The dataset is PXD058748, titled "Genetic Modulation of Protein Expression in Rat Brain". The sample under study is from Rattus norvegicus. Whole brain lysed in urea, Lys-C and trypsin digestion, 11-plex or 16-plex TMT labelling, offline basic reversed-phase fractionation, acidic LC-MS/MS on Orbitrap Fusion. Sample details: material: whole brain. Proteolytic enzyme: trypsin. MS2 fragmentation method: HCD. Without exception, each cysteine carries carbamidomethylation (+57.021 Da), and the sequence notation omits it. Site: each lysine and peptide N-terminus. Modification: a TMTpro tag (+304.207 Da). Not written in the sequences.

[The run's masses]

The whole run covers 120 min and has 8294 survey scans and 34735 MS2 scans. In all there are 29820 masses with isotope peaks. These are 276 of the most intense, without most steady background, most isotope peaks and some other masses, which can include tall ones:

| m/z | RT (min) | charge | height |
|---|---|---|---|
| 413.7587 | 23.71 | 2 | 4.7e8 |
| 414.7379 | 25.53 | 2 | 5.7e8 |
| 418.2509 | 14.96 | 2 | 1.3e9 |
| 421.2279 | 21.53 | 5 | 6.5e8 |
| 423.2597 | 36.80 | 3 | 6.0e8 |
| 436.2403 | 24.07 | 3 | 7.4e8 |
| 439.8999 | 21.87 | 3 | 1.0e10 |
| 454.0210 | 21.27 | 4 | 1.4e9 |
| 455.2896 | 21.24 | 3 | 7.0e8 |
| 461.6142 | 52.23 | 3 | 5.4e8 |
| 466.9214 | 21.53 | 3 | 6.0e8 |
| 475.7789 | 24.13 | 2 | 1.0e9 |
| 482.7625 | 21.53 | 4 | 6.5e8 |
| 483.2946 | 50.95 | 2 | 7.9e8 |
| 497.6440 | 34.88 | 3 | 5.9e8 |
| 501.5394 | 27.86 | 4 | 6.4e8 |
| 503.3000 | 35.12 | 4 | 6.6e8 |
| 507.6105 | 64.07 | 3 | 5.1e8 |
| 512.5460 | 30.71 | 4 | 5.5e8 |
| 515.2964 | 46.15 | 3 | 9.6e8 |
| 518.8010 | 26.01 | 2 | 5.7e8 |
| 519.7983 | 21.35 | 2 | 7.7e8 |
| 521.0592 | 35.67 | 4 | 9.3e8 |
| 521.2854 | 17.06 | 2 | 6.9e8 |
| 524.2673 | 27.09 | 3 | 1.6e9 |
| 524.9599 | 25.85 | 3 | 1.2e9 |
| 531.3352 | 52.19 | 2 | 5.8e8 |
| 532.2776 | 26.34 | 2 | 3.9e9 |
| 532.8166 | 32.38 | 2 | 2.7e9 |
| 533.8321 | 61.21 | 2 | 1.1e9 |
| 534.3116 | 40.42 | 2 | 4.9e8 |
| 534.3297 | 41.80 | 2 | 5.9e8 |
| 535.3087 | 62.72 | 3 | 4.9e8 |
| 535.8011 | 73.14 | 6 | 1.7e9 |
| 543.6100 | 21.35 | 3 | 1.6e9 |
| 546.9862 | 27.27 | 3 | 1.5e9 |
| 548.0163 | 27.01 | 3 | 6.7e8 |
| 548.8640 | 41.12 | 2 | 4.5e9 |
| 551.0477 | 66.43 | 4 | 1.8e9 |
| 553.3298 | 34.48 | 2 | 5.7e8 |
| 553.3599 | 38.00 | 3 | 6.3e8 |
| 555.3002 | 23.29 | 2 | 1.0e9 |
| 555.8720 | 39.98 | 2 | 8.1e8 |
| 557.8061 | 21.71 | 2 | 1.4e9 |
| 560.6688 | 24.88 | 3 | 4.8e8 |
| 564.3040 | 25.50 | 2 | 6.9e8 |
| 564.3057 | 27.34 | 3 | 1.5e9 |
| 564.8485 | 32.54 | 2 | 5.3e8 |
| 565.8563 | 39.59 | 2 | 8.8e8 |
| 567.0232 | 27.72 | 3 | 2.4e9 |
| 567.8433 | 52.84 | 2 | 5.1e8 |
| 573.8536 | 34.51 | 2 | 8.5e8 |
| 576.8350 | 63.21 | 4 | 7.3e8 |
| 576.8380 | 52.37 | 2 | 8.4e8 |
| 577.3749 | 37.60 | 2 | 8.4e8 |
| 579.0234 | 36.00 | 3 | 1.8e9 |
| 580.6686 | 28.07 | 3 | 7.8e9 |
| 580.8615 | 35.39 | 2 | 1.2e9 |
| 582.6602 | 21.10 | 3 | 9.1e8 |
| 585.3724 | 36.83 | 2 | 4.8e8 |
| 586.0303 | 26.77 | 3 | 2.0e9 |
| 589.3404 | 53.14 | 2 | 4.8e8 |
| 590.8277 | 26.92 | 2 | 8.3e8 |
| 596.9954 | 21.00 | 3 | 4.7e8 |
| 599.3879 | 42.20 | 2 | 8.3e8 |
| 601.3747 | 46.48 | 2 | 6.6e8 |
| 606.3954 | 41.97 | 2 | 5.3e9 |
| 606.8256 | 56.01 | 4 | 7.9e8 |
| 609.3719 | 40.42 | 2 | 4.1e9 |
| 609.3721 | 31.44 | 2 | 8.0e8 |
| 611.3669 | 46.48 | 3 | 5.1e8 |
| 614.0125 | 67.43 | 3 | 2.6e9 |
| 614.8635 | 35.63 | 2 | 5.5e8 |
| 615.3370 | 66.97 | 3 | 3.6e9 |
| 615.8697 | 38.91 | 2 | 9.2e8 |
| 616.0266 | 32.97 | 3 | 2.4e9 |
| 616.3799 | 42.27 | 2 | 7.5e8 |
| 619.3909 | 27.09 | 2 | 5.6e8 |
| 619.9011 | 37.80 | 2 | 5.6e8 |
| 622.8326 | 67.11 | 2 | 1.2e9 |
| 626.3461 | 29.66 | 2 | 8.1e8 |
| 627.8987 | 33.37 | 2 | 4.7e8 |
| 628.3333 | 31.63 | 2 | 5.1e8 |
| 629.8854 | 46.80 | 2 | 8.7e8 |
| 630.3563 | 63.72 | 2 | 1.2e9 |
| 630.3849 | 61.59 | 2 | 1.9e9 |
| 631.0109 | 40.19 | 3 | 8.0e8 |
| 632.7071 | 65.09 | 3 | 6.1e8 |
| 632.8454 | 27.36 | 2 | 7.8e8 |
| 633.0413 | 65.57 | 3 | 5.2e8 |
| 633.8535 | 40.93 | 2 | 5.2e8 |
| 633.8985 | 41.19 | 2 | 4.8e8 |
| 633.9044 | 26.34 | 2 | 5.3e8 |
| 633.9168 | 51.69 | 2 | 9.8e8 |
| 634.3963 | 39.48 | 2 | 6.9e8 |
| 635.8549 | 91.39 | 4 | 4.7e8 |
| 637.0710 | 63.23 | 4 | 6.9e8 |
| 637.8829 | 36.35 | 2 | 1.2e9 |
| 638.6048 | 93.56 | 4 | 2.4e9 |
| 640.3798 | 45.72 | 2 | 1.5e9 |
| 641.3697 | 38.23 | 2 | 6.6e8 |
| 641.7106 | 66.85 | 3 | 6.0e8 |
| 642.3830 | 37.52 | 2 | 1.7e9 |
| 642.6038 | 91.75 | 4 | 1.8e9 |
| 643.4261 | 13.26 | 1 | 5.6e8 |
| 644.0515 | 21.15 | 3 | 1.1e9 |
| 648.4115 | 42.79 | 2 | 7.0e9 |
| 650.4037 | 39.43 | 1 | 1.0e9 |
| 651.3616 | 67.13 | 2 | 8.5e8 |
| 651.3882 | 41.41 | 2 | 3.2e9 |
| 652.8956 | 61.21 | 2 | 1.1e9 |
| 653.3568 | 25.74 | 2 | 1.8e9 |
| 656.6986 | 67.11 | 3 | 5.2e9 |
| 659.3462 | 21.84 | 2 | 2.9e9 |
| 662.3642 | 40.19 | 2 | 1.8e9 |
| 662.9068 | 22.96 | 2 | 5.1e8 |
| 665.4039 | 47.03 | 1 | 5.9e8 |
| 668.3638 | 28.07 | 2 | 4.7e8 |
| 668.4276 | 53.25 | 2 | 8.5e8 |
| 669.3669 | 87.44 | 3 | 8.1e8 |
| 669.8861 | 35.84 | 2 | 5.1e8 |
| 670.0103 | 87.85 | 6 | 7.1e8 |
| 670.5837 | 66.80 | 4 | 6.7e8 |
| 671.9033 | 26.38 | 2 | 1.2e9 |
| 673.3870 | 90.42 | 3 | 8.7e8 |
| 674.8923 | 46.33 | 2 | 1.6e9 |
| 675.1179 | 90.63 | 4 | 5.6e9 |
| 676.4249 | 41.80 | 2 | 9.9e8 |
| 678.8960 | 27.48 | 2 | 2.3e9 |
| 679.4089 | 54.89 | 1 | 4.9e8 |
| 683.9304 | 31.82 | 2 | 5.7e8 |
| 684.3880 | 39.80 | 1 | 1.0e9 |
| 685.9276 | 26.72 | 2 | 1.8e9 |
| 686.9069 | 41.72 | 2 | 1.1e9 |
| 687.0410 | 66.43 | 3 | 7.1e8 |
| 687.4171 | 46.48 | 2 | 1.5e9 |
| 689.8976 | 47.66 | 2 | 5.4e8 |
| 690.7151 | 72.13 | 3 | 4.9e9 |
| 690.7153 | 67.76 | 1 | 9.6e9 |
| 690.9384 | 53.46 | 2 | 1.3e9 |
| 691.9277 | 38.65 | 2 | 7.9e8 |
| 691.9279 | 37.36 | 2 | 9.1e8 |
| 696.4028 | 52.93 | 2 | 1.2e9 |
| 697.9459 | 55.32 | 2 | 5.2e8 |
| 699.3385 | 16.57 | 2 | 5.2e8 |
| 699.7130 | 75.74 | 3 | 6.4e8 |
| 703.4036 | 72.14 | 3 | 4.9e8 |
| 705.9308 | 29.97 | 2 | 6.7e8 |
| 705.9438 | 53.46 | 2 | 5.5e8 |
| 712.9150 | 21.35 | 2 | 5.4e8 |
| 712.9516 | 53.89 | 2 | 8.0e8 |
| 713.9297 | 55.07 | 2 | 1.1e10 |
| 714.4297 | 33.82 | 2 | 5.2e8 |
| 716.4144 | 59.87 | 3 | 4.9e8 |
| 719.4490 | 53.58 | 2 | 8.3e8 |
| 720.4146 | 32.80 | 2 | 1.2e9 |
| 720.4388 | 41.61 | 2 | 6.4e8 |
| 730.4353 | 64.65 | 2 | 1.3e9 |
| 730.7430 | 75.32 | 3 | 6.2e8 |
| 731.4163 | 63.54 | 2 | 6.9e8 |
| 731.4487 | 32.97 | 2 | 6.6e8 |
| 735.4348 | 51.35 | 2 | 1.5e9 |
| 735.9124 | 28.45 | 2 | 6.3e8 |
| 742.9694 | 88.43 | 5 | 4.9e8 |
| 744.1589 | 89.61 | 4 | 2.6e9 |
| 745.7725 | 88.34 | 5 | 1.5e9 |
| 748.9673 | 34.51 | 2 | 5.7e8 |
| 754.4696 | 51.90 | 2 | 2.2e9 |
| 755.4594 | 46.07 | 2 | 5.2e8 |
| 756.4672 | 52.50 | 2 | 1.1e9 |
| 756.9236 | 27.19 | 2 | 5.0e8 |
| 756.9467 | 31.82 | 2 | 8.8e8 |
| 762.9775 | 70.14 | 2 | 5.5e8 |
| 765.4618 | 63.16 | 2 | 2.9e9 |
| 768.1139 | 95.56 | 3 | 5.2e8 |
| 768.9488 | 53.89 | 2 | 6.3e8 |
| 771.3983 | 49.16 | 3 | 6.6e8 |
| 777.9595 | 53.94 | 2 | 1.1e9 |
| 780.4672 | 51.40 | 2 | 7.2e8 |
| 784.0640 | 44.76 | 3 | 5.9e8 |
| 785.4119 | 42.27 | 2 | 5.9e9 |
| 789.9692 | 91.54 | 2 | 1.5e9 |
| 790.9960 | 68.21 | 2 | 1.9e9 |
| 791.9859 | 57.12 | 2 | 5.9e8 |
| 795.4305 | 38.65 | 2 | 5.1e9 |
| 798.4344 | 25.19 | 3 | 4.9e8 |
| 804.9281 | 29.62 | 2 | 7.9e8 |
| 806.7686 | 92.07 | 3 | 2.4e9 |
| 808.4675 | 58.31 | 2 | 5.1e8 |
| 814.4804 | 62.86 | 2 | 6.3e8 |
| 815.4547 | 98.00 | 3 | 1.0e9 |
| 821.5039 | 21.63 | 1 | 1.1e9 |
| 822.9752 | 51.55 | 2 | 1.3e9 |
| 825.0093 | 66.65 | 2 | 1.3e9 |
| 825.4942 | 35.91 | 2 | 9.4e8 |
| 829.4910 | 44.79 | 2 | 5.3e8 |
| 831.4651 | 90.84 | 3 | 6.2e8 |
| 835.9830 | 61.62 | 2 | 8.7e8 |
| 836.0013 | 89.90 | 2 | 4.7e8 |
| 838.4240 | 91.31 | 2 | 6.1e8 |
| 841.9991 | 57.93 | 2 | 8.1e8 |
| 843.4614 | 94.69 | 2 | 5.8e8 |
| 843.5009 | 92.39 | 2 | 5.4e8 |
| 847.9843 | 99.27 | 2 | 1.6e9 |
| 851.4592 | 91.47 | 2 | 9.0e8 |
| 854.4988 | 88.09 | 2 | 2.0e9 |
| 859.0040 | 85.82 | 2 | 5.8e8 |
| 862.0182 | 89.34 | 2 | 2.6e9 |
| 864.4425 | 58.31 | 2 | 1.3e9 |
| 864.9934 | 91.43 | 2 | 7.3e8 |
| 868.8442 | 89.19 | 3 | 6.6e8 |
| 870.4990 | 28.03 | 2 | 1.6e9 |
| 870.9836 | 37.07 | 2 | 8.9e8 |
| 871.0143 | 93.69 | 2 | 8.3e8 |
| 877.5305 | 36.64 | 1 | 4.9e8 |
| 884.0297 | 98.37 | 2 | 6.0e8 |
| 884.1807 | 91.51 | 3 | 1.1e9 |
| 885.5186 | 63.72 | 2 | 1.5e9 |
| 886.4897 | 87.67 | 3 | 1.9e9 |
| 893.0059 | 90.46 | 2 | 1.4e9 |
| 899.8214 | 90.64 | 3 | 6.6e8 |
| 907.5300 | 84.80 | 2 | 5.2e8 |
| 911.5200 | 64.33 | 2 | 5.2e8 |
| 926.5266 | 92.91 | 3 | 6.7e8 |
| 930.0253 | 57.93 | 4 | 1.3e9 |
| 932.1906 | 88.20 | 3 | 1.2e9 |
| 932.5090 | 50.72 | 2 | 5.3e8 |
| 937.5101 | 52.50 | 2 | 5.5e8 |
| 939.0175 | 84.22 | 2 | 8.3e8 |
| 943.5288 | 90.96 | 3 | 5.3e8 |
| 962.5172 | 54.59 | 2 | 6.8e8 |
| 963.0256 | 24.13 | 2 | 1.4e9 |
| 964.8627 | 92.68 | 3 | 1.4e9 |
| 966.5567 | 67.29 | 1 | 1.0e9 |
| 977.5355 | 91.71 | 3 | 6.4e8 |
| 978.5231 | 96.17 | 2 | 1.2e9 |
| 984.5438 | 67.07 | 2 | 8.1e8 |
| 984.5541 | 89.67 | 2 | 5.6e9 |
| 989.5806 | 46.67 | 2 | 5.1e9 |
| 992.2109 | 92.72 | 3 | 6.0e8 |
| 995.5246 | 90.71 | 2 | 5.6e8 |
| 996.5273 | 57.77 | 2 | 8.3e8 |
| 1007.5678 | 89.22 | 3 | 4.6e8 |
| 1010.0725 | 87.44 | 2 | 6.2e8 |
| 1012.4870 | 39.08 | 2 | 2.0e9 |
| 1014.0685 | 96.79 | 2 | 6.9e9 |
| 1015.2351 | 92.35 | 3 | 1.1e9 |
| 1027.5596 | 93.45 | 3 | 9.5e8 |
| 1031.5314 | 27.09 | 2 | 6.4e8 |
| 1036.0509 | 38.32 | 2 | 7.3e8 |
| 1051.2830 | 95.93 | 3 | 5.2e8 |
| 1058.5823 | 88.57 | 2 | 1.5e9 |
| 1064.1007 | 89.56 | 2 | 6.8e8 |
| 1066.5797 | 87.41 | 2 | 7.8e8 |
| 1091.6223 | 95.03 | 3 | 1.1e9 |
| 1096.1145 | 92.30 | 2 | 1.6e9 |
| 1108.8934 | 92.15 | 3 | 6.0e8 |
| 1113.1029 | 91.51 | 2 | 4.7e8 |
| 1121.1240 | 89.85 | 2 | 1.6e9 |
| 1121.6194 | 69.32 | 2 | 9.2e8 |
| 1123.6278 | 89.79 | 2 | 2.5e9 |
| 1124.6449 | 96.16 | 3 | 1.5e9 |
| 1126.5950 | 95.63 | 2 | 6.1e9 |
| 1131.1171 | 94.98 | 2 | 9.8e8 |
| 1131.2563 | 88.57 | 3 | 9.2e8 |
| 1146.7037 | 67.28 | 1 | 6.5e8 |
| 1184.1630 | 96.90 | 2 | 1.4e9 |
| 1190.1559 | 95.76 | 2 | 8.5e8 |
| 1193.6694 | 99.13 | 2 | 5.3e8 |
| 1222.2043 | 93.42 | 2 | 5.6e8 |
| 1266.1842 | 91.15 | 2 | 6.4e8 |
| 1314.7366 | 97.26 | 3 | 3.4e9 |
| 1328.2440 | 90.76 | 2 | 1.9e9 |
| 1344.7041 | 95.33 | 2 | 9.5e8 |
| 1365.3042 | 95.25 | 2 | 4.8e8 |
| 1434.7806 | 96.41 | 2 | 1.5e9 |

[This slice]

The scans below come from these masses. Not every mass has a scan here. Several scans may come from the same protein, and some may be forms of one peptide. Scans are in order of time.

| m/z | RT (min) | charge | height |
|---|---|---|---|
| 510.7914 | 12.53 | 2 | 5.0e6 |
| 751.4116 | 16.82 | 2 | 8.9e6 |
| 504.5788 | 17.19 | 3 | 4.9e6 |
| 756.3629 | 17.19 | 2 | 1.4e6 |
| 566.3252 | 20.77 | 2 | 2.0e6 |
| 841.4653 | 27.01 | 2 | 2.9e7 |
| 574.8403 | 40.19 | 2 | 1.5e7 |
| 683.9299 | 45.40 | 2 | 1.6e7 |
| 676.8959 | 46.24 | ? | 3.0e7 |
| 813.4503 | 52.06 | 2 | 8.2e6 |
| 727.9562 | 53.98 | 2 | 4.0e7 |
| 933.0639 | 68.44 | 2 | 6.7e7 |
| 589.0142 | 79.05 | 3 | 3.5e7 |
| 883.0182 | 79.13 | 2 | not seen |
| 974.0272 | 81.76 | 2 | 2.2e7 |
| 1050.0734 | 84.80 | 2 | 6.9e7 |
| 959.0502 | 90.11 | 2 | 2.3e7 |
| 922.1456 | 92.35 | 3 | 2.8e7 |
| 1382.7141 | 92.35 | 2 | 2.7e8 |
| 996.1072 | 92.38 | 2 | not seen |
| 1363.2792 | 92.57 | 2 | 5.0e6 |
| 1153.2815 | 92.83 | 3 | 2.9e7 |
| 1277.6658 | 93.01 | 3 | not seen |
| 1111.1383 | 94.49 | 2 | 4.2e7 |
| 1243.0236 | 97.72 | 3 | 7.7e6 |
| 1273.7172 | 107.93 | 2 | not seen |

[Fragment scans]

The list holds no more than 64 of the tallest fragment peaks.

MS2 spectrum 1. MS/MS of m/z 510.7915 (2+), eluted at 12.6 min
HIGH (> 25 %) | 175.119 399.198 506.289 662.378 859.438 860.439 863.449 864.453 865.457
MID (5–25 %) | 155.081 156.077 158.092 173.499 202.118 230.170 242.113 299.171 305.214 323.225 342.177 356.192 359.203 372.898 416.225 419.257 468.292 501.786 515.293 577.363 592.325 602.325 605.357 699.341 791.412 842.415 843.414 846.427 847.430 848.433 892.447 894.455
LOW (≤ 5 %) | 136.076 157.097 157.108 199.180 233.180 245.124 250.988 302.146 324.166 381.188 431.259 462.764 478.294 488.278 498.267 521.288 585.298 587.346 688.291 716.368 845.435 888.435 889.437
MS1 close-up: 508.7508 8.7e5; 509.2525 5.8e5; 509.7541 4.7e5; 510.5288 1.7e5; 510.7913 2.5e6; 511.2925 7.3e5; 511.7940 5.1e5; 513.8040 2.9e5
Peak annotations: 175.119 = y1, 399.198 = y4-17, 662.378 = b4, 506.289 = b2, 342.177 = y3-17, 605.357 = b3, 416.225 = y4, 577.363 = a3, 419.257 = b1, 158.092 = y1-17, 305.214 = cleaved tag, 602.325 = y6, 501.786 = parent-18(2+), 515.293 = y5, 359.203 = y3, 242.113 = internal GPS, 488.278 = b2-18, 585.298 = y6-17, 245.124 = y2-17, 587.346 = b3-18, 478.294 = a2, 498.267 = y5-17, 157.108 = y1-18
Candidate sequences:
1) NSVGPSR (secure, 98%)
Protein: DnaJ (Hsp40) homolog, subfamily B, member 4 (Dnajb4, A0A9K3Y755)

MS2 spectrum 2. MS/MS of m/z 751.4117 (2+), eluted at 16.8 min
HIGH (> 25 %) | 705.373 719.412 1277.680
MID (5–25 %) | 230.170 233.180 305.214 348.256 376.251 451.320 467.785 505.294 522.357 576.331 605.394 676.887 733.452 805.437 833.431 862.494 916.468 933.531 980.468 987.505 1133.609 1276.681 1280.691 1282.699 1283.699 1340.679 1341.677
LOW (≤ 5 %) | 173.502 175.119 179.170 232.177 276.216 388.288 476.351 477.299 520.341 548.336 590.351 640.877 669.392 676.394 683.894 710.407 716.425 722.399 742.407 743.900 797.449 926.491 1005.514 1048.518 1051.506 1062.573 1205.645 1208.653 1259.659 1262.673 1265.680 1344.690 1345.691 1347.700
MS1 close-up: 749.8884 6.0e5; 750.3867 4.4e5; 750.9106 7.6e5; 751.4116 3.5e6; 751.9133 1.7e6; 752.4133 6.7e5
Peak annotations: 719.412 = parent-64(2+), 705.373 = b4, 376.251 = b1, 505.294 = b2, 451.320 = y1, 833.431 = b5, 522.357 = y2, 576.331 = b3, 305.214 = cleaved tag, 605.394 = y3-64, 916.468 = b6-64, 348.256 = a1, 987.505 = b7-64, 733.452 = y4-64, 805.437 = a5, 933.531 = y6-64, 862.494 = y5-64, 980.468 = b6, 1062.573 = y7-64, 477.299 = a2, 548.336 = a3, 669.392 = y3, 742.407 = parent-18(2+), 1051.506 = b7, 797.449 = y4, 926.491 = y5
Candidate sequences:
1) AEAEQM[Oxidation]AK (secure, 99%)
Protein: Flotillin-1 (Flot1, Q9Z1E1)

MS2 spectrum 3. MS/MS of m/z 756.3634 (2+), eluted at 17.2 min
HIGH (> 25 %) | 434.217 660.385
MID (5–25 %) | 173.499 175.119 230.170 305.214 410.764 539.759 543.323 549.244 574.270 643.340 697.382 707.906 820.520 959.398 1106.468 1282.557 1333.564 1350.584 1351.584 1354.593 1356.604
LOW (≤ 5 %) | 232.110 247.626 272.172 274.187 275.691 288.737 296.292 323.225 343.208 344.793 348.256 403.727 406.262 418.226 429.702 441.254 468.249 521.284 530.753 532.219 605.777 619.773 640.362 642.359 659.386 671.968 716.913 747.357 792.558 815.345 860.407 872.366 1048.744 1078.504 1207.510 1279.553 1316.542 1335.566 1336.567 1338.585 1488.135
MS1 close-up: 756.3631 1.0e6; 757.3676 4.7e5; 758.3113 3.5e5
Peak annotations: 434.217 = y3, 175.119 = y1, 549.244 = y4, 539.759 = b7(2+), 305.214 = cleaved tag, 697.382 = b4, 1106.468 = y9, 959.398 = y8, 1078.504 = b7, 640.362 = b3, 274.187 = y2, 872.366 = y7, 530.753 = b7-18(2+), 619.773 = b8(2+), 747.357 = parent-18(2+), 406.262 = b1, 532.219 = y4-17, 815.345 = y6
Candidate sequences:
1) TFSGHEDCVR (secure, 99%)
Protein: Phospholipase A-2-activating protein (Plaa, P54319)

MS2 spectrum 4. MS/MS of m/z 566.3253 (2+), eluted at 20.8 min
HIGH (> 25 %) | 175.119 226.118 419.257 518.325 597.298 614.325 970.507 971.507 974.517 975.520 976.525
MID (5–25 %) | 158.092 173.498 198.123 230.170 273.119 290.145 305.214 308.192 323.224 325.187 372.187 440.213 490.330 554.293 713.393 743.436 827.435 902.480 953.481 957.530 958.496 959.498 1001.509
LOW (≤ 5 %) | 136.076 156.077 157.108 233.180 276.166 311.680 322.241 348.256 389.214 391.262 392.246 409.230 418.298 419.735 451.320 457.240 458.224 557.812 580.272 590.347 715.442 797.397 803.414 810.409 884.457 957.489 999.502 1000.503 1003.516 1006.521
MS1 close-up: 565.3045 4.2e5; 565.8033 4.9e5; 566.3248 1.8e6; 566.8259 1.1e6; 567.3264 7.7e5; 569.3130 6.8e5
Peak annotations: 175.119 = y1, 518.325 = b2, 419.257 = b1, 614.325 = y5, 226.118 = internal PQ, 597.298 = y5-17, 743.436 = b4, 490.330 = a2, 325.187 = internal VPQ, 440.213 = internal PQVD, 158.092 = y1-17, 305.214 = cleaved tag, 713.393 = y6, 372.187 = y3-17, 957.530 = b6, 273.119 = y2-17, 198.123 = internal PQ-28, 290.145 = y2, 389.214 = y3, 157.108 = y1-18, 557.812 = parent-17(2+), 391.262 = a1, 715.442 = a4
Candidate sequences:
1) NVPQVDR (probable, 95%)
Protein: Ubiquitin carboxyl-terminal hydrolase 8 (Usp8, D3ZN39)

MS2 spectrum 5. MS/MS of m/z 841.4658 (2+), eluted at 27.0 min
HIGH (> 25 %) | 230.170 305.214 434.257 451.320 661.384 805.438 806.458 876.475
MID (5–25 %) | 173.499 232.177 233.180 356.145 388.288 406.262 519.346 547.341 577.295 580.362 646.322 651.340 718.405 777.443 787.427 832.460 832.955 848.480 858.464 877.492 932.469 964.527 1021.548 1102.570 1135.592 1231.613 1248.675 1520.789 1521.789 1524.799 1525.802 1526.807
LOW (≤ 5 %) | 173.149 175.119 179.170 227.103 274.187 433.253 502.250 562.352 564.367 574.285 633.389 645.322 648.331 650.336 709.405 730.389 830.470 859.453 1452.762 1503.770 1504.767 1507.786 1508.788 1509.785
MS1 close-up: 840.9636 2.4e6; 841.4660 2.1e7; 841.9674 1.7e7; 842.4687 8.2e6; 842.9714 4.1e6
Peak annotations: 806.458 = y4, 434.257 = b1, 876.475 = b6, 451.320 = y1, 805.438 = b5, 305.214 = cleaved tag, 661.384 = b3, 547.341 = b2, 580.362 = y2, 877.492 = y5, 406.262 = a1, 1021.548 = y7, 718.405 = b4, 777.443 = a5, 848.480 = a6, 858.464 = b6-18, 1135.592 = y8, 787.427 = b5-18, 832.955 = parent-17(2+), 1248.675 = y9, 1231.613 = b9, 1102.570 = b8, 964.527 = y6, 519.346 = a2, 356.145 = internal PEE, 832.460 = parent-18(2+), 709.405 = y3, 633.389 = a3, 859.453 = b6-17, 562.352 = y2-18, 227.103 = internal PE
Candidate sequences:
1) ELNGSAPEEK (secure, 99%)
Protein: Phospholipase A-2-activating protein (Plaa, P54319)

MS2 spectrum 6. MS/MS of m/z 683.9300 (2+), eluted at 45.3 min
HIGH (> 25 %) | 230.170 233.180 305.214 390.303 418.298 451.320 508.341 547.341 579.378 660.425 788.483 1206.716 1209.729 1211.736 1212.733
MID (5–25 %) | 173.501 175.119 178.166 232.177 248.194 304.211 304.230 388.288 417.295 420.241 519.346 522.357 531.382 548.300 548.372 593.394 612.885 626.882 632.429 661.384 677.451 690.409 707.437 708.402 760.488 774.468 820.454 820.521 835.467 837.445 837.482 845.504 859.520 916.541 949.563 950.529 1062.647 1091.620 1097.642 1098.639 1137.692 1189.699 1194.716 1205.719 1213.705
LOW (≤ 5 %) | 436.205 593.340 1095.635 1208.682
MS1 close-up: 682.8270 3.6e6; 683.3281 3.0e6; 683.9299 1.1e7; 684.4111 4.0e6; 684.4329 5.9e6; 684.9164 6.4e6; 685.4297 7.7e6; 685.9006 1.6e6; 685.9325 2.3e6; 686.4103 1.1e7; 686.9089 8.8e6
Peak annotations: 418.298 = b1, 305.214 = cleaved tag, 660.425 = b3, 390.303 = a1, 451.320 = y1, 707.437 = y4, 949.563 = y6, 531.382 = b2, 916.541 = b6, 632.429 = a3, 774.468 = b4, 690.409 = y4-17, 593.394 = y3, 845.504 = b5, 522.357 = y2
Candidate sequences:
1) ILENAAK (secure, 99%)
Protein: Origin recognition complex subunit 6 (Orc6, Q3T1K3)

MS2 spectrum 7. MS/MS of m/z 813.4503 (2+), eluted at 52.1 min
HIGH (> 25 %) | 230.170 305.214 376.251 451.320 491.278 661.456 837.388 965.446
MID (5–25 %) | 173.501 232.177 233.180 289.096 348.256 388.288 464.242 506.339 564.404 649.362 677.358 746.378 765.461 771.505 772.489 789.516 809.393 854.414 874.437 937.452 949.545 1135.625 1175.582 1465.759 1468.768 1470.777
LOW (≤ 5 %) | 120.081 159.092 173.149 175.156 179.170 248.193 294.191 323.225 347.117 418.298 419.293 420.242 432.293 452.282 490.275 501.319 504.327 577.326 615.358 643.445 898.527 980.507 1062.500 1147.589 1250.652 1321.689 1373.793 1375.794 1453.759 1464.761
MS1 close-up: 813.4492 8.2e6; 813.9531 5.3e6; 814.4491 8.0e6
Peak annotations: 661.456 = y3, 491.278 = b2, 451.320 = y1, 965.446 = b5, 305.214 = cleaved tag, 837.388 = b4, 376.251 = b1, 677.358 = b3, 348.256 = a1, 809.393 = a4, 937.452 = a5, 1135.625 = y6, 772.489 = y4-17, 771.505 = y4-18, 649.362 = a3, 564.404 = y2, 1175.582 = b7, 949.545 = y5, 789.516 = y4, 289.096 = internal CQ, 1250.652 = y7, 159.092 = immonium W, 1147.589 = a7, 1062.500 = b6, 643.445 = y3-18, 347.117 = internal WC
Candidate sequences:
1) ADWCQPLK (secure, 99%)
Protein: Afamin (Afm, P36953)

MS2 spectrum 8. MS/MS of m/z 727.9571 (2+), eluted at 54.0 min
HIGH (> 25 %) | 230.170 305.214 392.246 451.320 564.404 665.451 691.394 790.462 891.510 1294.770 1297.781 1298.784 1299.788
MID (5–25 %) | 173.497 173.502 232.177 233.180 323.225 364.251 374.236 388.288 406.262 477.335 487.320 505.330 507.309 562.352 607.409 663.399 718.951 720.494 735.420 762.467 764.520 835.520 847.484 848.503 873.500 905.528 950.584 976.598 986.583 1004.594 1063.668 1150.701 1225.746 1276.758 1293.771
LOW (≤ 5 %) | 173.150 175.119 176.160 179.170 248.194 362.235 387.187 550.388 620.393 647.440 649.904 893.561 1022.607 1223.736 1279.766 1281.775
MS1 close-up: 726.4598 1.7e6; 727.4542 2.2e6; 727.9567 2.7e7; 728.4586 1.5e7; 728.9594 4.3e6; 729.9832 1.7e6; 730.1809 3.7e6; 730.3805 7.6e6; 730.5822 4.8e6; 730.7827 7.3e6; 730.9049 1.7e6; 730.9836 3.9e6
Peak annotations: 451.320 = y1, 392.246 = b1, 691.394 = b4, 665.451 = y3, 790.462 = b5, 305.214 = cleaved tag, 891.510 = b6, 564.404 = y2, 505.330 = b2, 950.584 = y6, 764.520 = y4, 1004.594 = b7, 562.352 = b3, 873.500 = b6-18, 477.335 = a2, 663.399 = a4, 986.583 = b7-18, 1063.668 = y7, 762.467 = a5, 364.251 = a1, 487.320 = b2-18, 718.951 = parent-18(2+), 976.598 = a7, 893.561 = y5, 647.440 = y3-18, 387.187 = internal GEVT
Candidate sequences:
1) SIGEVTLK (secure, 99%)
Protein: CAP-Gly domain-containing linker protein 1 (Clip1, Q9JK25)

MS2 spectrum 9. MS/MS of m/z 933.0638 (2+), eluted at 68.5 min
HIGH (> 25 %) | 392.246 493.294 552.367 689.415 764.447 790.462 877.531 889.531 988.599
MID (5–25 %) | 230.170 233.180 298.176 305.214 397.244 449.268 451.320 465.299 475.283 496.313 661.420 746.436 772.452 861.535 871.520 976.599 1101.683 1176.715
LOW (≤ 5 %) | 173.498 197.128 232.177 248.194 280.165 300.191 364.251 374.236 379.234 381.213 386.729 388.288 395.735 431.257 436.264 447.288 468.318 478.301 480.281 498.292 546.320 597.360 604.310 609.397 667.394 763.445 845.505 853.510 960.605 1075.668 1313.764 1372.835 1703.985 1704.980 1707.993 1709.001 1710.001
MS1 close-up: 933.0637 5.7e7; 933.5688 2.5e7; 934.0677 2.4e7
Peak annotations: 764.447 = y4, 493.294 = b2, 552.367 = y2, 988.599 = b7, 392.246 = b1, 889.531 = b6, 877.531 = y5, 790.462 = b5, 689.415 = b4, 1101.683 = b8, 451.320 = y1, 305.214 = cleaved tag, 976.599 = y6, 871.520 = b6-18, 465.299 = a2, 397.244 = internal PVTV, 661.420 = a4, 772.452 = b5-18, 475.283 = b2-18, 496.313 = internal PVTVV, 746.436 = y4-18, 861.535 = a6, 298.176 = internal TPV, 1176.715 = y8, 364.251 = a1, 1075.668 = y7, 1372.835 = y10, 667.394 = y3, 197.128 = internal PV, 609.397 = internal PVTVVL, 1313.764 = b10, 300.191 = internal VTV, 280.165 = internal TPV-18, 960.605 = a7
Candidate sequences:
1) STPVTVVLPDTK (secure, 99%)
Protein: 116 kDa U5 small nuclear ribonucleoprotein component (Eftud2, F1LM66)

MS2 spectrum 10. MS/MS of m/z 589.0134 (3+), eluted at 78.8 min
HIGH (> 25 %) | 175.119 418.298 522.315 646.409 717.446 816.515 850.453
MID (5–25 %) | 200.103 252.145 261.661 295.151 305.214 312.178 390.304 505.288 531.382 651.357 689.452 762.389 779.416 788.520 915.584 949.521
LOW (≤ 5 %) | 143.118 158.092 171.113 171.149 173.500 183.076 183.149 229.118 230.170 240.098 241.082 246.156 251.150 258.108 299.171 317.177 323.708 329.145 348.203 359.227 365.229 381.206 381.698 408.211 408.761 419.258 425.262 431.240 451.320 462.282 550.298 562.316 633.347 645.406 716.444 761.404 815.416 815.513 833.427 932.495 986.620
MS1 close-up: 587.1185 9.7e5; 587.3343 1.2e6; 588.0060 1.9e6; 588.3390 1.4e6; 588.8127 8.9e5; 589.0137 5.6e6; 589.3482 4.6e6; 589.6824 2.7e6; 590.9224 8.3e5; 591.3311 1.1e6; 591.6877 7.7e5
Peak annotations: 717.446 = b4, 646.409 = b3, 522.315 = y4, 816.515 = b5, 850.453 = y7, 418.298 = b1, 175.119 = y1, 949.521 = y8, 779.416 = y6, 651.357 = y5, 531.382 = b2, 505.288 = y4-17, 390.304 = a1, 312.178 = y2, 200.103 = internal AQ, 295.151 = y2-17, 762.389 = y6-17, 788.520 = a5, 689.452 = a4, 305.214 = cleaved tag, 261.661 = y4(2+), 915.584 = b6, 833.427 = y7-17, 633.347 = y5-18, 143.118 = internal AV-28, 171.113 = internal AV, 258.108 = internal QE, 381.206 = y6-18(2+), 425.262 = y3, 348.203 = internal PLH, 381.698 = y6-17(2+), 761.404 = y6-18, 229.118 = internal LD, 932.495 = y8-17, 158.092 = y1-17, 986.620 = b7, 299.171 = internal VAQ, 317.177 = y5-18(2+), 329.145 = internal AQE, 251.150 = internal LH, 240.098 = internal QE-18
Candidate sequences:
1) ILDAVVAQEPLHR (secure, 99%)
Protein: 116 kDa U5 small nuclear ribonucleoprotein component (Eftud2, F1LM66)

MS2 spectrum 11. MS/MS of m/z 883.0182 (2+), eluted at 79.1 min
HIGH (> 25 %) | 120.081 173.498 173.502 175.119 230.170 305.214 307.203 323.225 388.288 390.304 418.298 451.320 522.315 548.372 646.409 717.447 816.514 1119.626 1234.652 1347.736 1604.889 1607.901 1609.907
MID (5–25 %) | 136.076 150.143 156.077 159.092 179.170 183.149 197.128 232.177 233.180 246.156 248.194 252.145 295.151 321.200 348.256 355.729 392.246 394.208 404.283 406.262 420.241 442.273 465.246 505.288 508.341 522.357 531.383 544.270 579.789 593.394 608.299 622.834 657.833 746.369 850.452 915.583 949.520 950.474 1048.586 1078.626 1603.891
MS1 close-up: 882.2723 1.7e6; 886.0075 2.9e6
Same neutral mass as scan 10, in a different charge state and at about the same time. The peaks in common include scan 10's b3, b4, b5, b6, y1, y4, y7 and y8.
Peak annotations: 305.214 = cleaved tag, 522.315 = y4, 418.298 = b1, 175.119 = y1, 1119.626 = y10, 390.304 = a1, 646.409 = b3, 1347.736 = y12, 717.447 = b4, 1234.652 = y11, 816.514 = b5, 531.383 = b2, 505.288 = y4-17, 850.452 = y7, 295.151 = y2-17, 949.520 = y8, 915.583 = b6, 1048.586 = y9
Candidate sequences:
1) ILDAVVAQEPLHR (secure, 99%)
Protein: 116 kDa U5 small nuclear ribonucleoprotein component (Eftud2, F1LM66)

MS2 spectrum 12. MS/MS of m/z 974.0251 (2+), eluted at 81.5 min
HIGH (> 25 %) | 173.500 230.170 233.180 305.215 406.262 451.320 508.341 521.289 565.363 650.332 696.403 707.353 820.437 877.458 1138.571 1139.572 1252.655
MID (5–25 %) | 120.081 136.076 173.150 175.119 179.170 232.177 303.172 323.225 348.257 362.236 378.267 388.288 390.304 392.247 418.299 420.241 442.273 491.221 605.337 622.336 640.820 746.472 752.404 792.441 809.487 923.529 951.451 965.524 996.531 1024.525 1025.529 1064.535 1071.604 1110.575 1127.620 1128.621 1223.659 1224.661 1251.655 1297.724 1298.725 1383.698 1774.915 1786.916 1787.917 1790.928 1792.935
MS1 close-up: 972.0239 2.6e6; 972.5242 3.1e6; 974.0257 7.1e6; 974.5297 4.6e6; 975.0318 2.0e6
Peak annotations: 565.363 = y3, 305.215 = cleaved tag, 521.289 = b2, 451.320 = y1, 696.403 = y4, 707.353 = b4, 406.262 = b1, 508.341 = y2, 650.332 = b3, 1138.571 = b8, 820.437 = b5, 877.458 = b6, 1128.621 = y8+i, 1025.529 = b7+i, 1024.525 = b7, 792.441 = a5, 923.529 = y6, 809.487 = y5, 1127.620 = y8, 120.081 = immonium F, 996.531 = a7, 378.267 = a1, 1251.655 = b9, 622.336 = a3, 965.524 = parent-17(2+), 1224.661 = a9+i, 1110.575 = a8, 1223.659 = a9, 1297.724 = y10
Candidate sequences:
1) TDEGLGFNIMGGK (secure, 99%)
Protein: Protein lin-7 homolog B (Lin7b, Q9Z252)

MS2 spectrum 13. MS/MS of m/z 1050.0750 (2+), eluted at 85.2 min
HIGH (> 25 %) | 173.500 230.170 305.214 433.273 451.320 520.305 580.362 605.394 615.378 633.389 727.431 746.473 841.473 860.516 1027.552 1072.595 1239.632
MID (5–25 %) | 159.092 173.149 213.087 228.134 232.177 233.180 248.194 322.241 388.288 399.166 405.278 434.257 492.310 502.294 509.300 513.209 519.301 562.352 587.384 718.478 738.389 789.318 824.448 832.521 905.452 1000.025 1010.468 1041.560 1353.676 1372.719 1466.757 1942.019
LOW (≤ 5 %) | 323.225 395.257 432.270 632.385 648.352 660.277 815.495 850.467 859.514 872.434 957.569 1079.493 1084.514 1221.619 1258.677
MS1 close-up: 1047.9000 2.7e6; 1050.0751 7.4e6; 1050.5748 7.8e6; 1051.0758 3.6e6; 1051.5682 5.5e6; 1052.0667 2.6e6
Peak annotations: 633.389 = b3, 520.305 = b2, 451.320 = y1, 433.273 = b1, 860.516 = b5, 746.473 = b4, 1239.632 = y7, 305.214 = cleaved tag, 580.362 = y2, 1027.552 = y5, 605.394 = a3, 727.431 = y3, 841.473 = y4, 1072.595 = b7, 615.378 = b3-18, 405.278 = a1, 1353.676 = y8, 502.294 = b2-18, 492.310 = a2, 1041.560 = parent-17(2+), 513.209 = internal NPDW, 562.352 = y2-18, 159.092 = immonium W, 718.478 = a4, 832.521 = a5, 824.448 = y4-17, 213.087 = internal PD, 789.318 = internal PDWNFE, 1466.757 = y9, 399.166 = internal PDW, 1372.719 = b9, 228.134 = internal IN, 957.569 = b6, 1221.619 = y7-18, 660.277 = internal PDWNF, 1258.677 = b8
Candidate sequences:
1) QSIINPDWNFEK (secure, 99%)
Protein: Vesicle-fusing ATPase (Nsf, Q9QUL6)

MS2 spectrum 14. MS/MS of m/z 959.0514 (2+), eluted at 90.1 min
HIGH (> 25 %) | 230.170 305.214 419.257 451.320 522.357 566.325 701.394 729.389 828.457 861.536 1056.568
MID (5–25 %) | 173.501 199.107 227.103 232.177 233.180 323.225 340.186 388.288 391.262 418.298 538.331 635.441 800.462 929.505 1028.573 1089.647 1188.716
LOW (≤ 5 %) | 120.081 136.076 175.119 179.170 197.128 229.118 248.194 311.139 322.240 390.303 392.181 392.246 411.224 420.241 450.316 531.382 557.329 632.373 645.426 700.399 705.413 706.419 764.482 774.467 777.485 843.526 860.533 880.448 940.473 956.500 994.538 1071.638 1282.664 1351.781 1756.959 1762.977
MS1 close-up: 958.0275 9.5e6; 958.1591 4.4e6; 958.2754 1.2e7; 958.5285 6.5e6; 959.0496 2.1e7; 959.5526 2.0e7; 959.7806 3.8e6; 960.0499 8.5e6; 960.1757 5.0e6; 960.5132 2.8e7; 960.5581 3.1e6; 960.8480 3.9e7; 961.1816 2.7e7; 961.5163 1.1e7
Peak annotations: 861.536 = y5, 451.320 = y1, 729.389 = b3, 419.257 = b1, 1056.568 = b6, 566.325 = b2, 828.457 = b4, 522.357 = y2, 305.214 = cleaved tag, 701.394 = a3, 635.441 = y3, 538.331 = a2, 800.462 = a4, 1028.573 = a6, 340.186 = internal PEL, 227.103 = internal PE, 1089.647 = y7, 391.262 = a1, 1188.716 = y8, 199.107 = internal PE-28, 940.473 = b5-17, 120.081 = immonium F, 1351.781 = y9, 411.224 = internal PELA, 843.526 = y5-18, 136.076 = immonium Y, 764.482 = y4, 1071.638 = y7-18, 229.118 = internal VE, 311.139 = internal FY, 392.181 = internal YVE, 1282.664 = b8, 197.128 = internal VP
Candidate sequences:
1) NFYVEVPELAK (secure, 99%)
Protein: Probable ATP-dependent RNA helicase DDX46 (Ddx46, Q62780)

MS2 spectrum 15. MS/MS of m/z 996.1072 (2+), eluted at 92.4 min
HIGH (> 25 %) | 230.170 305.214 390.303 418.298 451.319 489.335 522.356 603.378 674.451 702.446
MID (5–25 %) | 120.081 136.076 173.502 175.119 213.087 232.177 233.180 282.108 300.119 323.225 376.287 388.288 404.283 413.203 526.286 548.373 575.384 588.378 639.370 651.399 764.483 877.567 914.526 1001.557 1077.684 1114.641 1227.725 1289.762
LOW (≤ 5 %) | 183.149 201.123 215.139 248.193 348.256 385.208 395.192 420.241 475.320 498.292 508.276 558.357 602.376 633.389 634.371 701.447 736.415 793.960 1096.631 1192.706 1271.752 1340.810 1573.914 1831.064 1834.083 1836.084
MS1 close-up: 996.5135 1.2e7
Peak annotations: 603.378 = b3, 702.446 = b4, 418.298 = b1, 451.319 = y1, 305.214 = cleaved tag, 522.356 = y2, 674.451 = a4, 390.303 = a1, 489.335 = b2, 1289.762 = y9, 651.399 = y3, 764.483 = y4, 877.567 = y5, 300.119 = internal PDS, 914.526 = b6, 1001.557 = b7, 1077.684 = y7, 575.384 = a3, 1227.725 = b9, 526.286 = internal PDSIL, 1114.641 = b8, 282.108 = internal PDS-18, 413.203 = internal PDSI, 213.087 = internal PD, 639.370 = internal PDSILL, 201.123 = internal SI, 633.389 = y3-18, 1340.810 = b10, 1573.914 = y12, 634.371 = y3-17, 1096.631 = b8-18, 1271.752 = y9-18, 1192.706 = y8
Candidate sequences:
1) LANVPDSILLEAK (secure, 99%)
Protein: Pogo transposable element derived with ZNF domain (Pogz, A0ABK0LDR4)

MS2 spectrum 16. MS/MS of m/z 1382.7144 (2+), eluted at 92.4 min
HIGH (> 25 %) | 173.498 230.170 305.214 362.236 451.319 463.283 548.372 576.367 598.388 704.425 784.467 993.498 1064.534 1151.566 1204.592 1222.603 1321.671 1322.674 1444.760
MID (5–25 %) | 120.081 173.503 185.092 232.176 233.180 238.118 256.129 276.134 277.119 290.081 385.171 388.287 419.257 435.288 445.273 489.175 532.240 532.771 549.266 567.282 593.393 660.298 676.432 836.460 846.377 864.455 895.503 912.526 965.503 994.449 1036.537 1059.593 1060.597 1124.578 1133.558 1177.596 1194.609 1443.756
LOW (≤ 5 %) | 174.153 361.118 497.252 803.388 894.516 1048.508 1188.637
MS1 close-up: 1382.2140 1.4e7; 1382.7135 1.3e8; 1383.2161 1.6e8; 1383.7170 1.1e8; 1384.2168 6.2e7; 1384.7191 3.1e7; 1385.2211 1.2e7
Peak annotations: 451.319 = y1, 598.388 = y2, 704.425 = b4, 463.283 = b2, 784.467 = y3, 576.367 = b3, 1151.566 = b8, 1064.534 = b7, 1222.603 = b9, 1322.674 = b10+i, 993.498 = b6, 305.214 = cleaved tag, 1444.760 = y9+i, 1321.671 = b10, 362.236 = b1, 1204.592 = b9-18, 548.372 = a3, 1443.756 = y9, 864.455 = b5, 660.298 = internal PSAEFQ, 385.171 = internal PSAE, 435.288 = a2, 912.526 = y4, 836.460 = a5, 1060.597 = y5+i, 1133.558 = b8-18, 532.240 = internal PSAEF, 1059.593 = y5, 965.503 = a6, 1194.609 = a9, 185.092 = internal PS, 276.134 = internal FQ, 676.432 = a4, 1036.537 = a7, 256.129 = internal PSA, 445.273 = b2-18, 895.503 = y4-17, 120.081 = immonium F, 238.118 = internal PSA-18, 277.119 = internal EF, 290.081 = internal CE, 489.175 = internal QCEA, 361.118 = internal CEA, 894.516 = y4-18, 1188.637 = y6
Candidate sequences:
1) GTLQCEASAVPSAEFQWFK (secure, 99%)
Protein: Neurotrimin (Ntm, Q62718)

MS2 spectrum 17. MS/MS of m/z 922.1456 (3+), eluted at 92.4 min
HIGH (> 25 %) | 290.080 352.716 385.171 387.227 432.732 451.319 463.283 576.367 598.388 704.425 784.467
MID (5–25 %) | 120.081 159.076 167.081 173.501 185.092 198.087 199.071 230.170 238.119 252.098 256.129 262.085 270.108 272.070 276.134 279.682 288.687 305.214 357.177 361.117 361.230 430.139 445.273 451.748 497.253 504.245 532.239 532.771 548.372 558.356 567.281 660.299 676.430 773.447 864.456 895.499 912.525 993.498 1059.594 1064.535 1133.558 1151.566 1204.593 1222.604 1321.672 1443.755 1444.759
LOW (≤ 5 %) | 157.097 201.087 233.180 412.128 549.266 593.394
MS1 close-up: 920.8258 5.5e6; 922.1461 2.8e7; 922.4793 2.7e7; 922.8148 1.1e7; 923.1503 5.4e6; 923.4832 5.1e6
Same neutral mass as scan 16, in a different charge state and at about the same time. The peaks in common include that scan's b9, b10, y1, y2, y3, y4, y5 and y9.
Peak annotations: 704.425 = b4, 451.319 = y1, 576.367 = b3, 598.388 = y2, 784.467 = y3, 463.283 = b2, 290.080 = internal CE, 385.171 = internal PSAE, 864.456 = b5, 1444.759 = y9+i, 993.498 = b6, 1222.604 = b9, 1443.755 = y9, 1321.672 = b10, 305.214 = cleaved tag, 1204.593 = b9-18, 256.129 = internal PSA, 361.117 = internal CEA, 1151.566 = b8, 238.119 = internal PSA-18, 120.081 = immonium F, 1064.535 = b7, 548.372 = a3, 912.525 = y4, 272.070 = internal CE-18, 276.134 = internal FQ, 660.299 = internal PSAEFQ, 167.081 = internal PS-18, 1059.594 = y5, 676.430 = a4, 895.499 = y4-17, 185.092 = internal PS, 1133.558 = b8-18, 558.356 = b3-18, 532.239 = internal PSAEF, 159.076 = internal AS, 262.085 = internal CE-28, 445.273 = b2-18, 201.087 = internal EA, 157.097 = internal PS-28
Candidate sequences:
1) GTLQCEASAVPSAEFQWFK (secure, 99%)
Protein: Neurotrimin (Ntm, Q62718)

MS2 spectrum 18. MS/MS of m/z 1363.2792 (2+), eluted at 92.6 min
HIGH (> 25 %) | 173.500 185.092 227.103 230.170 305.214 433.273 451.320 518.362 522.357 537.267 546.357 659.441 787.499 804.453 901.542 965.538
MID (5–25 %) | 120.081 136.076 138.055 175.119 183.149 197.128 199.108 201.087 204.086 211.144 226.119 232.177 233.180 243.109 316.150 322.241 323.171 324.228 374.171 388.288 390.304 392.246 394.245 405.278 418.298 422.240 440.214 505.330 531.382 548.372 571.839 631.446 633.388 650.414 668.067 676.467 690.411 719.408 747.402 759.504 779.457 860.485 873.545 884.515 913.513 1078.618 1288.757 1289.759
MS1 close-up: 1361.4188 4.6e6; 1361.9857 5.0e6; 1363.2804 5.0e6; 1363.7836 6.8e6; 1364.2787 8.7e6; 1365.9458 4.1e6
Peak annotations: 433.273 = b1, 546.357 = b2, 451.320 = y1, 901.542 = b5, 659.441 = b3, 305.214 = cleaved tag, 537.267 = internal PPAGVD, 787.499 = b4, 522.357 = y2, 965.538 = y5, 518.362 = a2, 405.278 = a1, 650.414 = y3, 631.446 = a3, 1289.759 = y8+i, 779.457 = y4, 1288.757 = y8, 873.545 = a5, 1078.618 = y6, 422.240 = internal PPAGV, 211.144 = internal PI, 183.149 = internal PI-28, 440.214 = internal PAGVD, 633.388 = y3-17, 884.515 = b5-17, 226.119 = internal PAG, 759.504 = a4, 324.228 = internal PII, 505.330 = y2-17, 243.109 = internal QN, 323.171 = internal PPAG
Candidate sequences:
1) QLLQNPPAGVDPIIWEQAK (secure, 99%)
Protein: Nuclear pore complex protein Nup54 (Nup54, P70582)

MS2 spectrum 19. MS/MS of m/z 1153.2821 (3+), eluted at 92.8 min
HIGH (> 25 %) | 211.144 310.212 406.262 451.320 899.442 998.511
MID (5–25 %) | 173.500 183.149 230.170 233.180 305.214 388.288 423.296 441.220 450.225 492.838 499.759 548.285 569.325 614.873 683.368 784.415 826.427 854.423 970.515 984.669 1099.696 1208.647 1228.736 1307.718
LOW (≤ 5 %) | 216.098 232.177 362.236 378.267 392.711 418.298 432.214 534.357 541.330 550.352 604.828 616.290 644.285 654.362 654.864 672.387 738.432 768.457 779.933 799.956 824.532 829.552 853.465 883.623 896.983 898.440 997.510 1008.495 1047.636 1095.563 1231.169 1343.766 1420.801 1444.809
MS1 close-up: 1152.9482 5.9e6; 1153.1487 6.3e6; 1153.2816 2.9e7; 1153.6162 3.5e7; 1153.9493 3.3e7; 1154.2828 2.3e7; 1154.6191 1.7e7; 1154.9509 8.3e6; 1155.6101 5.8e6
Peak annotations: 899.442 = b5, 998.511 = b6, 211.144 = internal PL, 451.320 = y1, 406.262 = b1, 310.212 = internal VPL, 183.149 = internal PL-28, 683.368 = b3, 305.214 = cleaved tag, 1208.647 = b8, 569.325 = b2, 970.515 = a6, 614.873 = y5(2+), 423.296 = internal PLVL, 984.669 = y3, 492.838 = y3(2+), 784.415 = b4, 1307.718 = b9, 1228.736 = y5, 1099.696 = y4, 1444.809 = y7, 883.623 = y2, 896.983 = y10(2+), 541.330 = a2, 534.357 = internal TK, 550.352 = y4(2+), 779.933 = y8(2+), 1095.563 = b7, 1343.766 = y6, 378.267 = a1, 853.465 = y9(2+), 216.098 = internal NT, 1420.801 = b10, 672.387 = y6(2+)
Candidate sequences:
1) TYNTDVPLVLMNSFNTDEDTKK (secure, 99%)
Protein: UTP--glucose-1-phosphate uridylyltransferase (Ugp2, A0A9K3Y8H8)

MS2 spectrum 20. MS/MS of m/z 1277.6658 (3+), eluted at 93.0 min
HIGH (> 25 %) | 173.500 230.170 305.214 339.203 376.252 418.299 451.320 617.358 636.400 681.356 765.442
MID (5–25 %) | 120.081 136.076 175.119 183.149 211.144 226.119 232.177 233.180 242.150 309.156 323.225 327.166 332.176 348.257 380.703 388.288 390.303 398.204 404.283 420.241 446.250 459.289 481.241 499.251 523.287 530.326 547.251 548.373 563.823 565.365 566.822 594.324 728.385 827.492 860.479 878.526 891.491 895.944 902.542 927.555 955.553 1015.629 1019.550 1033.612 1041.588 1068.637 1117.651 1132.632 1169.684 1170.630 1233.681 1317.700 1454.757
Peak annotations: 451.320 = y1, 305.214 = cleaved tag, 681.356 = b4, 376.252 = b1, 636.400 = y3, 339.203 = internal PLQ, 617.358 = b4-64, 765.442 = y4, 348.257 = a1, 955.553 = b7-64, 1169.684 = b9-64, 1019.550 = b7, 1041.588 = y6, 891.491 = b6, 594.324 = b3, 1170.630 = y7, 1233.681 = b9, 523.287 = b2, 530.326 = b3-64, 1132.632 = b8, 878.526 = y5, 1454.757 = y9, 327.166 = internal TPQ, 1068.637 = b8-64, 309.156 = internal TPQ-18, 499.251 = internal PQTAT, 1317.700 = y8, 136.076 = immonium Y, 398.204 = internal PQTA, 459.289 = b2-64, 120.081 = immonium F, 827.492 = b6-64
Candidate sequences:
1) AM[Oxidation]ASPLQITPQTATVAFDNVHFEYIEGQK (secure, 99%)
Protein: Iron-sulfur clusters transporter ABCB7, mitochondrial (Abcb7, Q704E8)

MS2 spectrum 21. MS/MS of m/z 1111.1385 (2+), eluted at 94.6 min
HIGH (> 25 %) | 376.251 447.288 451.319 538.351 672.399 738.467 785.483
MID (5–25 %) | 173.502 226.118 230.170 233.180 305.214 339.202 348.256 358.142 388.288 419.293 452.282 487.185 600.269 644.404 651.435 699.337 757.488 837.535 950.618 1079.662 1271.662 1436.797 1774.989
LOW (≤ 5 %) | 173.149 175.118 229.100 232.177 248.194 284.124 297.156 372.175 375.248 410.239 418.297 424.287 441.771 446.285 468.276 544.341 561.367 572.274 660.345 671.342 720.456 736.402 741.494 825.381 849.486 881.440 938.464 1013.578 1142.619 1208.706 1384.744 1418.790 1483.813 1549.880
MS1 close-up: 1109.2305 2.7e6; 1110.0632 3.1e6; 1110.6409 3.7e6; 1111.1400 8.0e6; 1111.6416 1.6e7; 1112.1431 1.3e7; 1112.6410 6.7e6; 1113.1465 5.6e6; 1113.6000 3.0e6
Peak annotations: 447.288 = b2, 376.251 = b1, 672.399 = b4, 785.483 = b5, 738.467 = y4, 538.351 = y2, 451.319 = y1, 305.214 = cleaved tag, 1436.797 = y10, 757.488 = a5, 487.185 = internal PMEE, 226.118 = internal PQ, 348.256 = a1, 600.269 = internal PMEEL, 651.435 = y3, 837.535 = y5, 358.142 = internal PME, 419.293 = a2, 644.404 = a4, 950.618 = y6, 339.202 = internal PQL, 699.337 = internal PMEELV, 1079.662 = y7, 1271.662 = b9, 1774.989 = y13, 1384.744 = b10, 1483.813 = b11, 544.341 = b3, 229.100 = internal PM, 1142.619 = b8, 1208.706 = y8, 1013.578 = b7, 720.456 = y4-18, 1549.880 = y11, 297.156 = internal APQ, 1418.790 = y10-18, 372.175 = internal EEL, 410.239 = internal APQL
Candidate sequences:
1) AAPQLPMEELVSLSK (secure, 99%)
Protein: Afamin (Afm, P36953)

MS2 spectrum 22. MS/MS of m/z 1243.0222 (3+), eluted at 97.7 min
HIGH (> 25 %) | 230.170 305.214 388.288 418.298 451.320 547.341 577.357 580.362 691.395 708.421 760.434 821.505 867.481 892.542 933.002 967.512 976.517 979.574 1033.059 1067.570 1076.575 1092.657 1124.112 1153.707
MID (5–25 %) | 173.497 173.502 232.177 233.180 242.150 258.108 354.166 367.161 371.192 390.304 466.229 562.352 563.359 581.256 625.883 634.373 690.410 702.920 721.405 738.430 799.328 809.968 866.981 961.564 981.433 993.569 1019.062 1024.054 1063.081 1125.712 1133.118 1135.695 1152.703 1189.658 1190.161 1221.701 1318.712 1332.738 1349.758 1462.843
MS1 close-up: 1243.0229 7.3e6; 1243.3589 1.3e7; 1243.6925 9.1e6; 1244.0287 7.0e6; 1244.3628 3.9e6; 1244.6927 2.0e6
Peak annotations: 451.320 = y1, 580.362 = y2, 979.574 = y6, 708.421 = y3, 1153.707 = b5, 760.434 = b9(2+), 867.481 = b11(2+), 821.505 = y4, 1067.570 = b15-18(2+), 305.214 = cleaved tag, 577.357 = b5(2+), 418.298 = b1, 892.542 = y5, 1076.575 = b15(2+), 976.517 = b13(2+), 547.341 = b2, 933.002 = b12(2+), 1124.112 = b16-18(2+), 1033.059 = b14(2+), 967.512 = b13-18(2+), 1092.657 = y7, 691.395 = y3-17, 1190.161 = b17(2+)+i, 1221.701 = y8, 581.256 = internal PPGDVD, 1024.054 = b14-18(2+), 371.192 = internal LQE, 1125.712 = a5, 258.108 = internal QE, 721.405 = b4, 634.373 = b3, 1349.758 = y9, 390.304 = a1, 1133.118 = b16(2+), 1135.695 = b5-18, 809.968 = b10(2+), 242.150 = internal LQ, 562.352 = y2-18, 690.410 = y3-18, 367.161 = internal PPGD, 1189.658 = b17(2+), 1462.843 = y10, 625.883 = b6(2+), 466.229 = internal PPGDV, 702.920 = b8(2+), 1332.738 = y9-17, 961.564 = y6-18
Candidate sequences:
1) LESSKPPGDVDMSLSLLQEISALQEK (secure, 99%)
Protein: CAP-Gly domain-containing linker protein 1 (Clip1, Q9JK25)

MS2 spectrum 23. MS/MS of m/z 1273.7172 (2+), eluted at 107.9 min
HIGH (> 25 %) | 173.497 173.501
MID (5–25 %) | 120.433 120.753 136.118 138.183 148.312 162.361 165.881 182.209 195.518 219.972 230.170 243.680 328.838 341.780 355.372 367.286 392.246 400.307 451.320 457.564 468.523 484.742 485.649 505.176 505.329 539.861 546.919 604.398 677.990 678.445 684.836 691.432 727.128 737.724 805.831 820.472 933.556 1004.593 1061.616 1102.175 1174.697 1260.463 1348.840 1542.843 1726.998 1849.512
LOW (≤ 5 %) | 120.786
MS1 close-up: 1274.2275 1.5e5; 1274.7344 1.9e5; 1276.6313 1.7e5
Peak annotations: 1061.616 = b8, 820.472 = b5, 451.320 = y1, 604.398 = b3, 1174.697 = b9, 392.246 = b1, 678.445 = y3, 1542.843 = y11, 1004.593 = b7, 505.329 = b2, 691.432 = b4, 933.556 = b6
Candidate sequences:
1) SIVSELAGLLSAMEYVQK (secure, 99%)
Protein: Signal transducer and activator of transcription 3 (Stat3, P52631)

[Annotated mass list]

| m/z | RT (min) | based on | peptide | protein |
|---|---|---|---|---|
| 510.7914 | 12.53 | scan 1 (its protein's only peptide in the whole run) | NSVGPSR | Dnajb4 (rests on one peptide) |
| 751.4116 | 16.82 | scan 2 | AEAEQM[Oxidation]AK | Flot1 |
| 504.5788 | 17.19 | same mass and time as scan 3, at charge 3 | TFSGHEDCVR | Plaa |
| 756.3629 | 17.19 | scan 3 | TFSGHEDCVR | Plaa |
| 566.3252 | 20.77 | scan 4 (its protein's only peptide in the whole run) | NVPQVDR | Usp8 (rests on one peptide) |
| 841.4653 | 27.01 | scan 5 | ELNGSAPEEK | Plaa |
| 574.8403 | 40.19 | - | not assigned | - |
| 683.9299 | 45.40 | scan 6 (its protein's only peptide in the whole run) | ILENAAK | Orc6 (rests on one peptide) |
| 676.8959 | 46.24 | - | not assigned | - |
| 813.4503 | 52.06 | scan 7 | ADWCQPLK | Afm |
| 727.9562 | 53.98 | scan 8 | SIGEVTLK | Clip1 |
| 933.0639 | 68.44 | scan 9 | STPVTVVLPDTK | Eftud2 |
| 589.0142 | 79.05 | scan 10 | ILDAVVAQEPLHR | Eftud2 |
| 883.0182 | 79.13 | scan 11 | ILDAVVAQEPLHR | Eftud2 |
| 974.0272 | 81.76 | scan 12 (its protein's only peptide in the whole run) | TDEGLGFNIMGGK | Lin7b (rests on one peptide) |
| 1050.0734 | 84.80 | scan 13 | QSIINPDWNFEK | Nsf |
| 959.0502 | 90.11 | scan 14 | NFYVEVPELAK | Ddx46 |
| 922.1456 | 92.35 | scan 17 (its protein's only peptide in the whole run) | GTLQCEASAVPSAEFQWFK | Ntm (rests on one peptide) |
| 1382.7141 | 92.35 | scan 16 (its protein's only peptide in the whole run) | GTLQCEASAVPSAEFQWFK | Ntm (rests on one peptide) |
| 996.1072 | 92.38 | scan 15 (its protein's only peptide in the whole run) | LANVPDSILLEAK | Pogz (rests on one peptide) |
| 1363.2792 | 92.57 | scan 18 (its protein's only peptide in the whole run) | QLLQNPPAGVDPIIWEQAK | Nup54 (rests on one peptide) |
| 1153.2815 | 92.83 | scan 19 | TYNTDVPLVLMNSFNTDEDTKK | Ugp2 |
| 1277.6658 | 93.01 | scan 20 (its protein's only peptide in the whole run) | AM[Oxidation]ASPLQITPQTATVAFDNVHFEYIEGQK | Abcb7 (rests on one peptide) |
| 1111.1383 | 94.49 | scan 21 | AAPQLPMEELVSLSK | Afm |
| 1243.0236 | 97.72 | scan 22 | LESSKPPGDVDMSLSLLQEISALQEK | Clip1 |
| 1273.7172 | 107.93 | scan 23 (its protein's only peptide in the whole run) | SIVSELAGLLSAMEYVQK | Stat3 (rests on one peptide) |

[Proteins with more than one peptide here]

- Scans 3 and 5: 2 peptides of Phospholipase A-2-activating protein (Plaa, P54319). These scans cover residues 186-195 and 557-566 of its 795 residues.
- Scans 7 and 21: 2 peptides of Afamin (Afm, P36953). These scans cover residues 438-452 and 533-540 of its 608 residues.
- Scans 8 and 22: 2 peptides of CAP-Gly domain-containing linker protein 1 (Clip1, Q9JK25). These scans cover residues 521-546 and 851-858 of its 1320 residues.
- Scans 9, 10 and 11: 2 peptides of 116 kDa U5 small nuclear ribonucleoprotein component (Eftud2, F1LM66). These scans cover residues 180-191 and 788-800 of its 969 residues.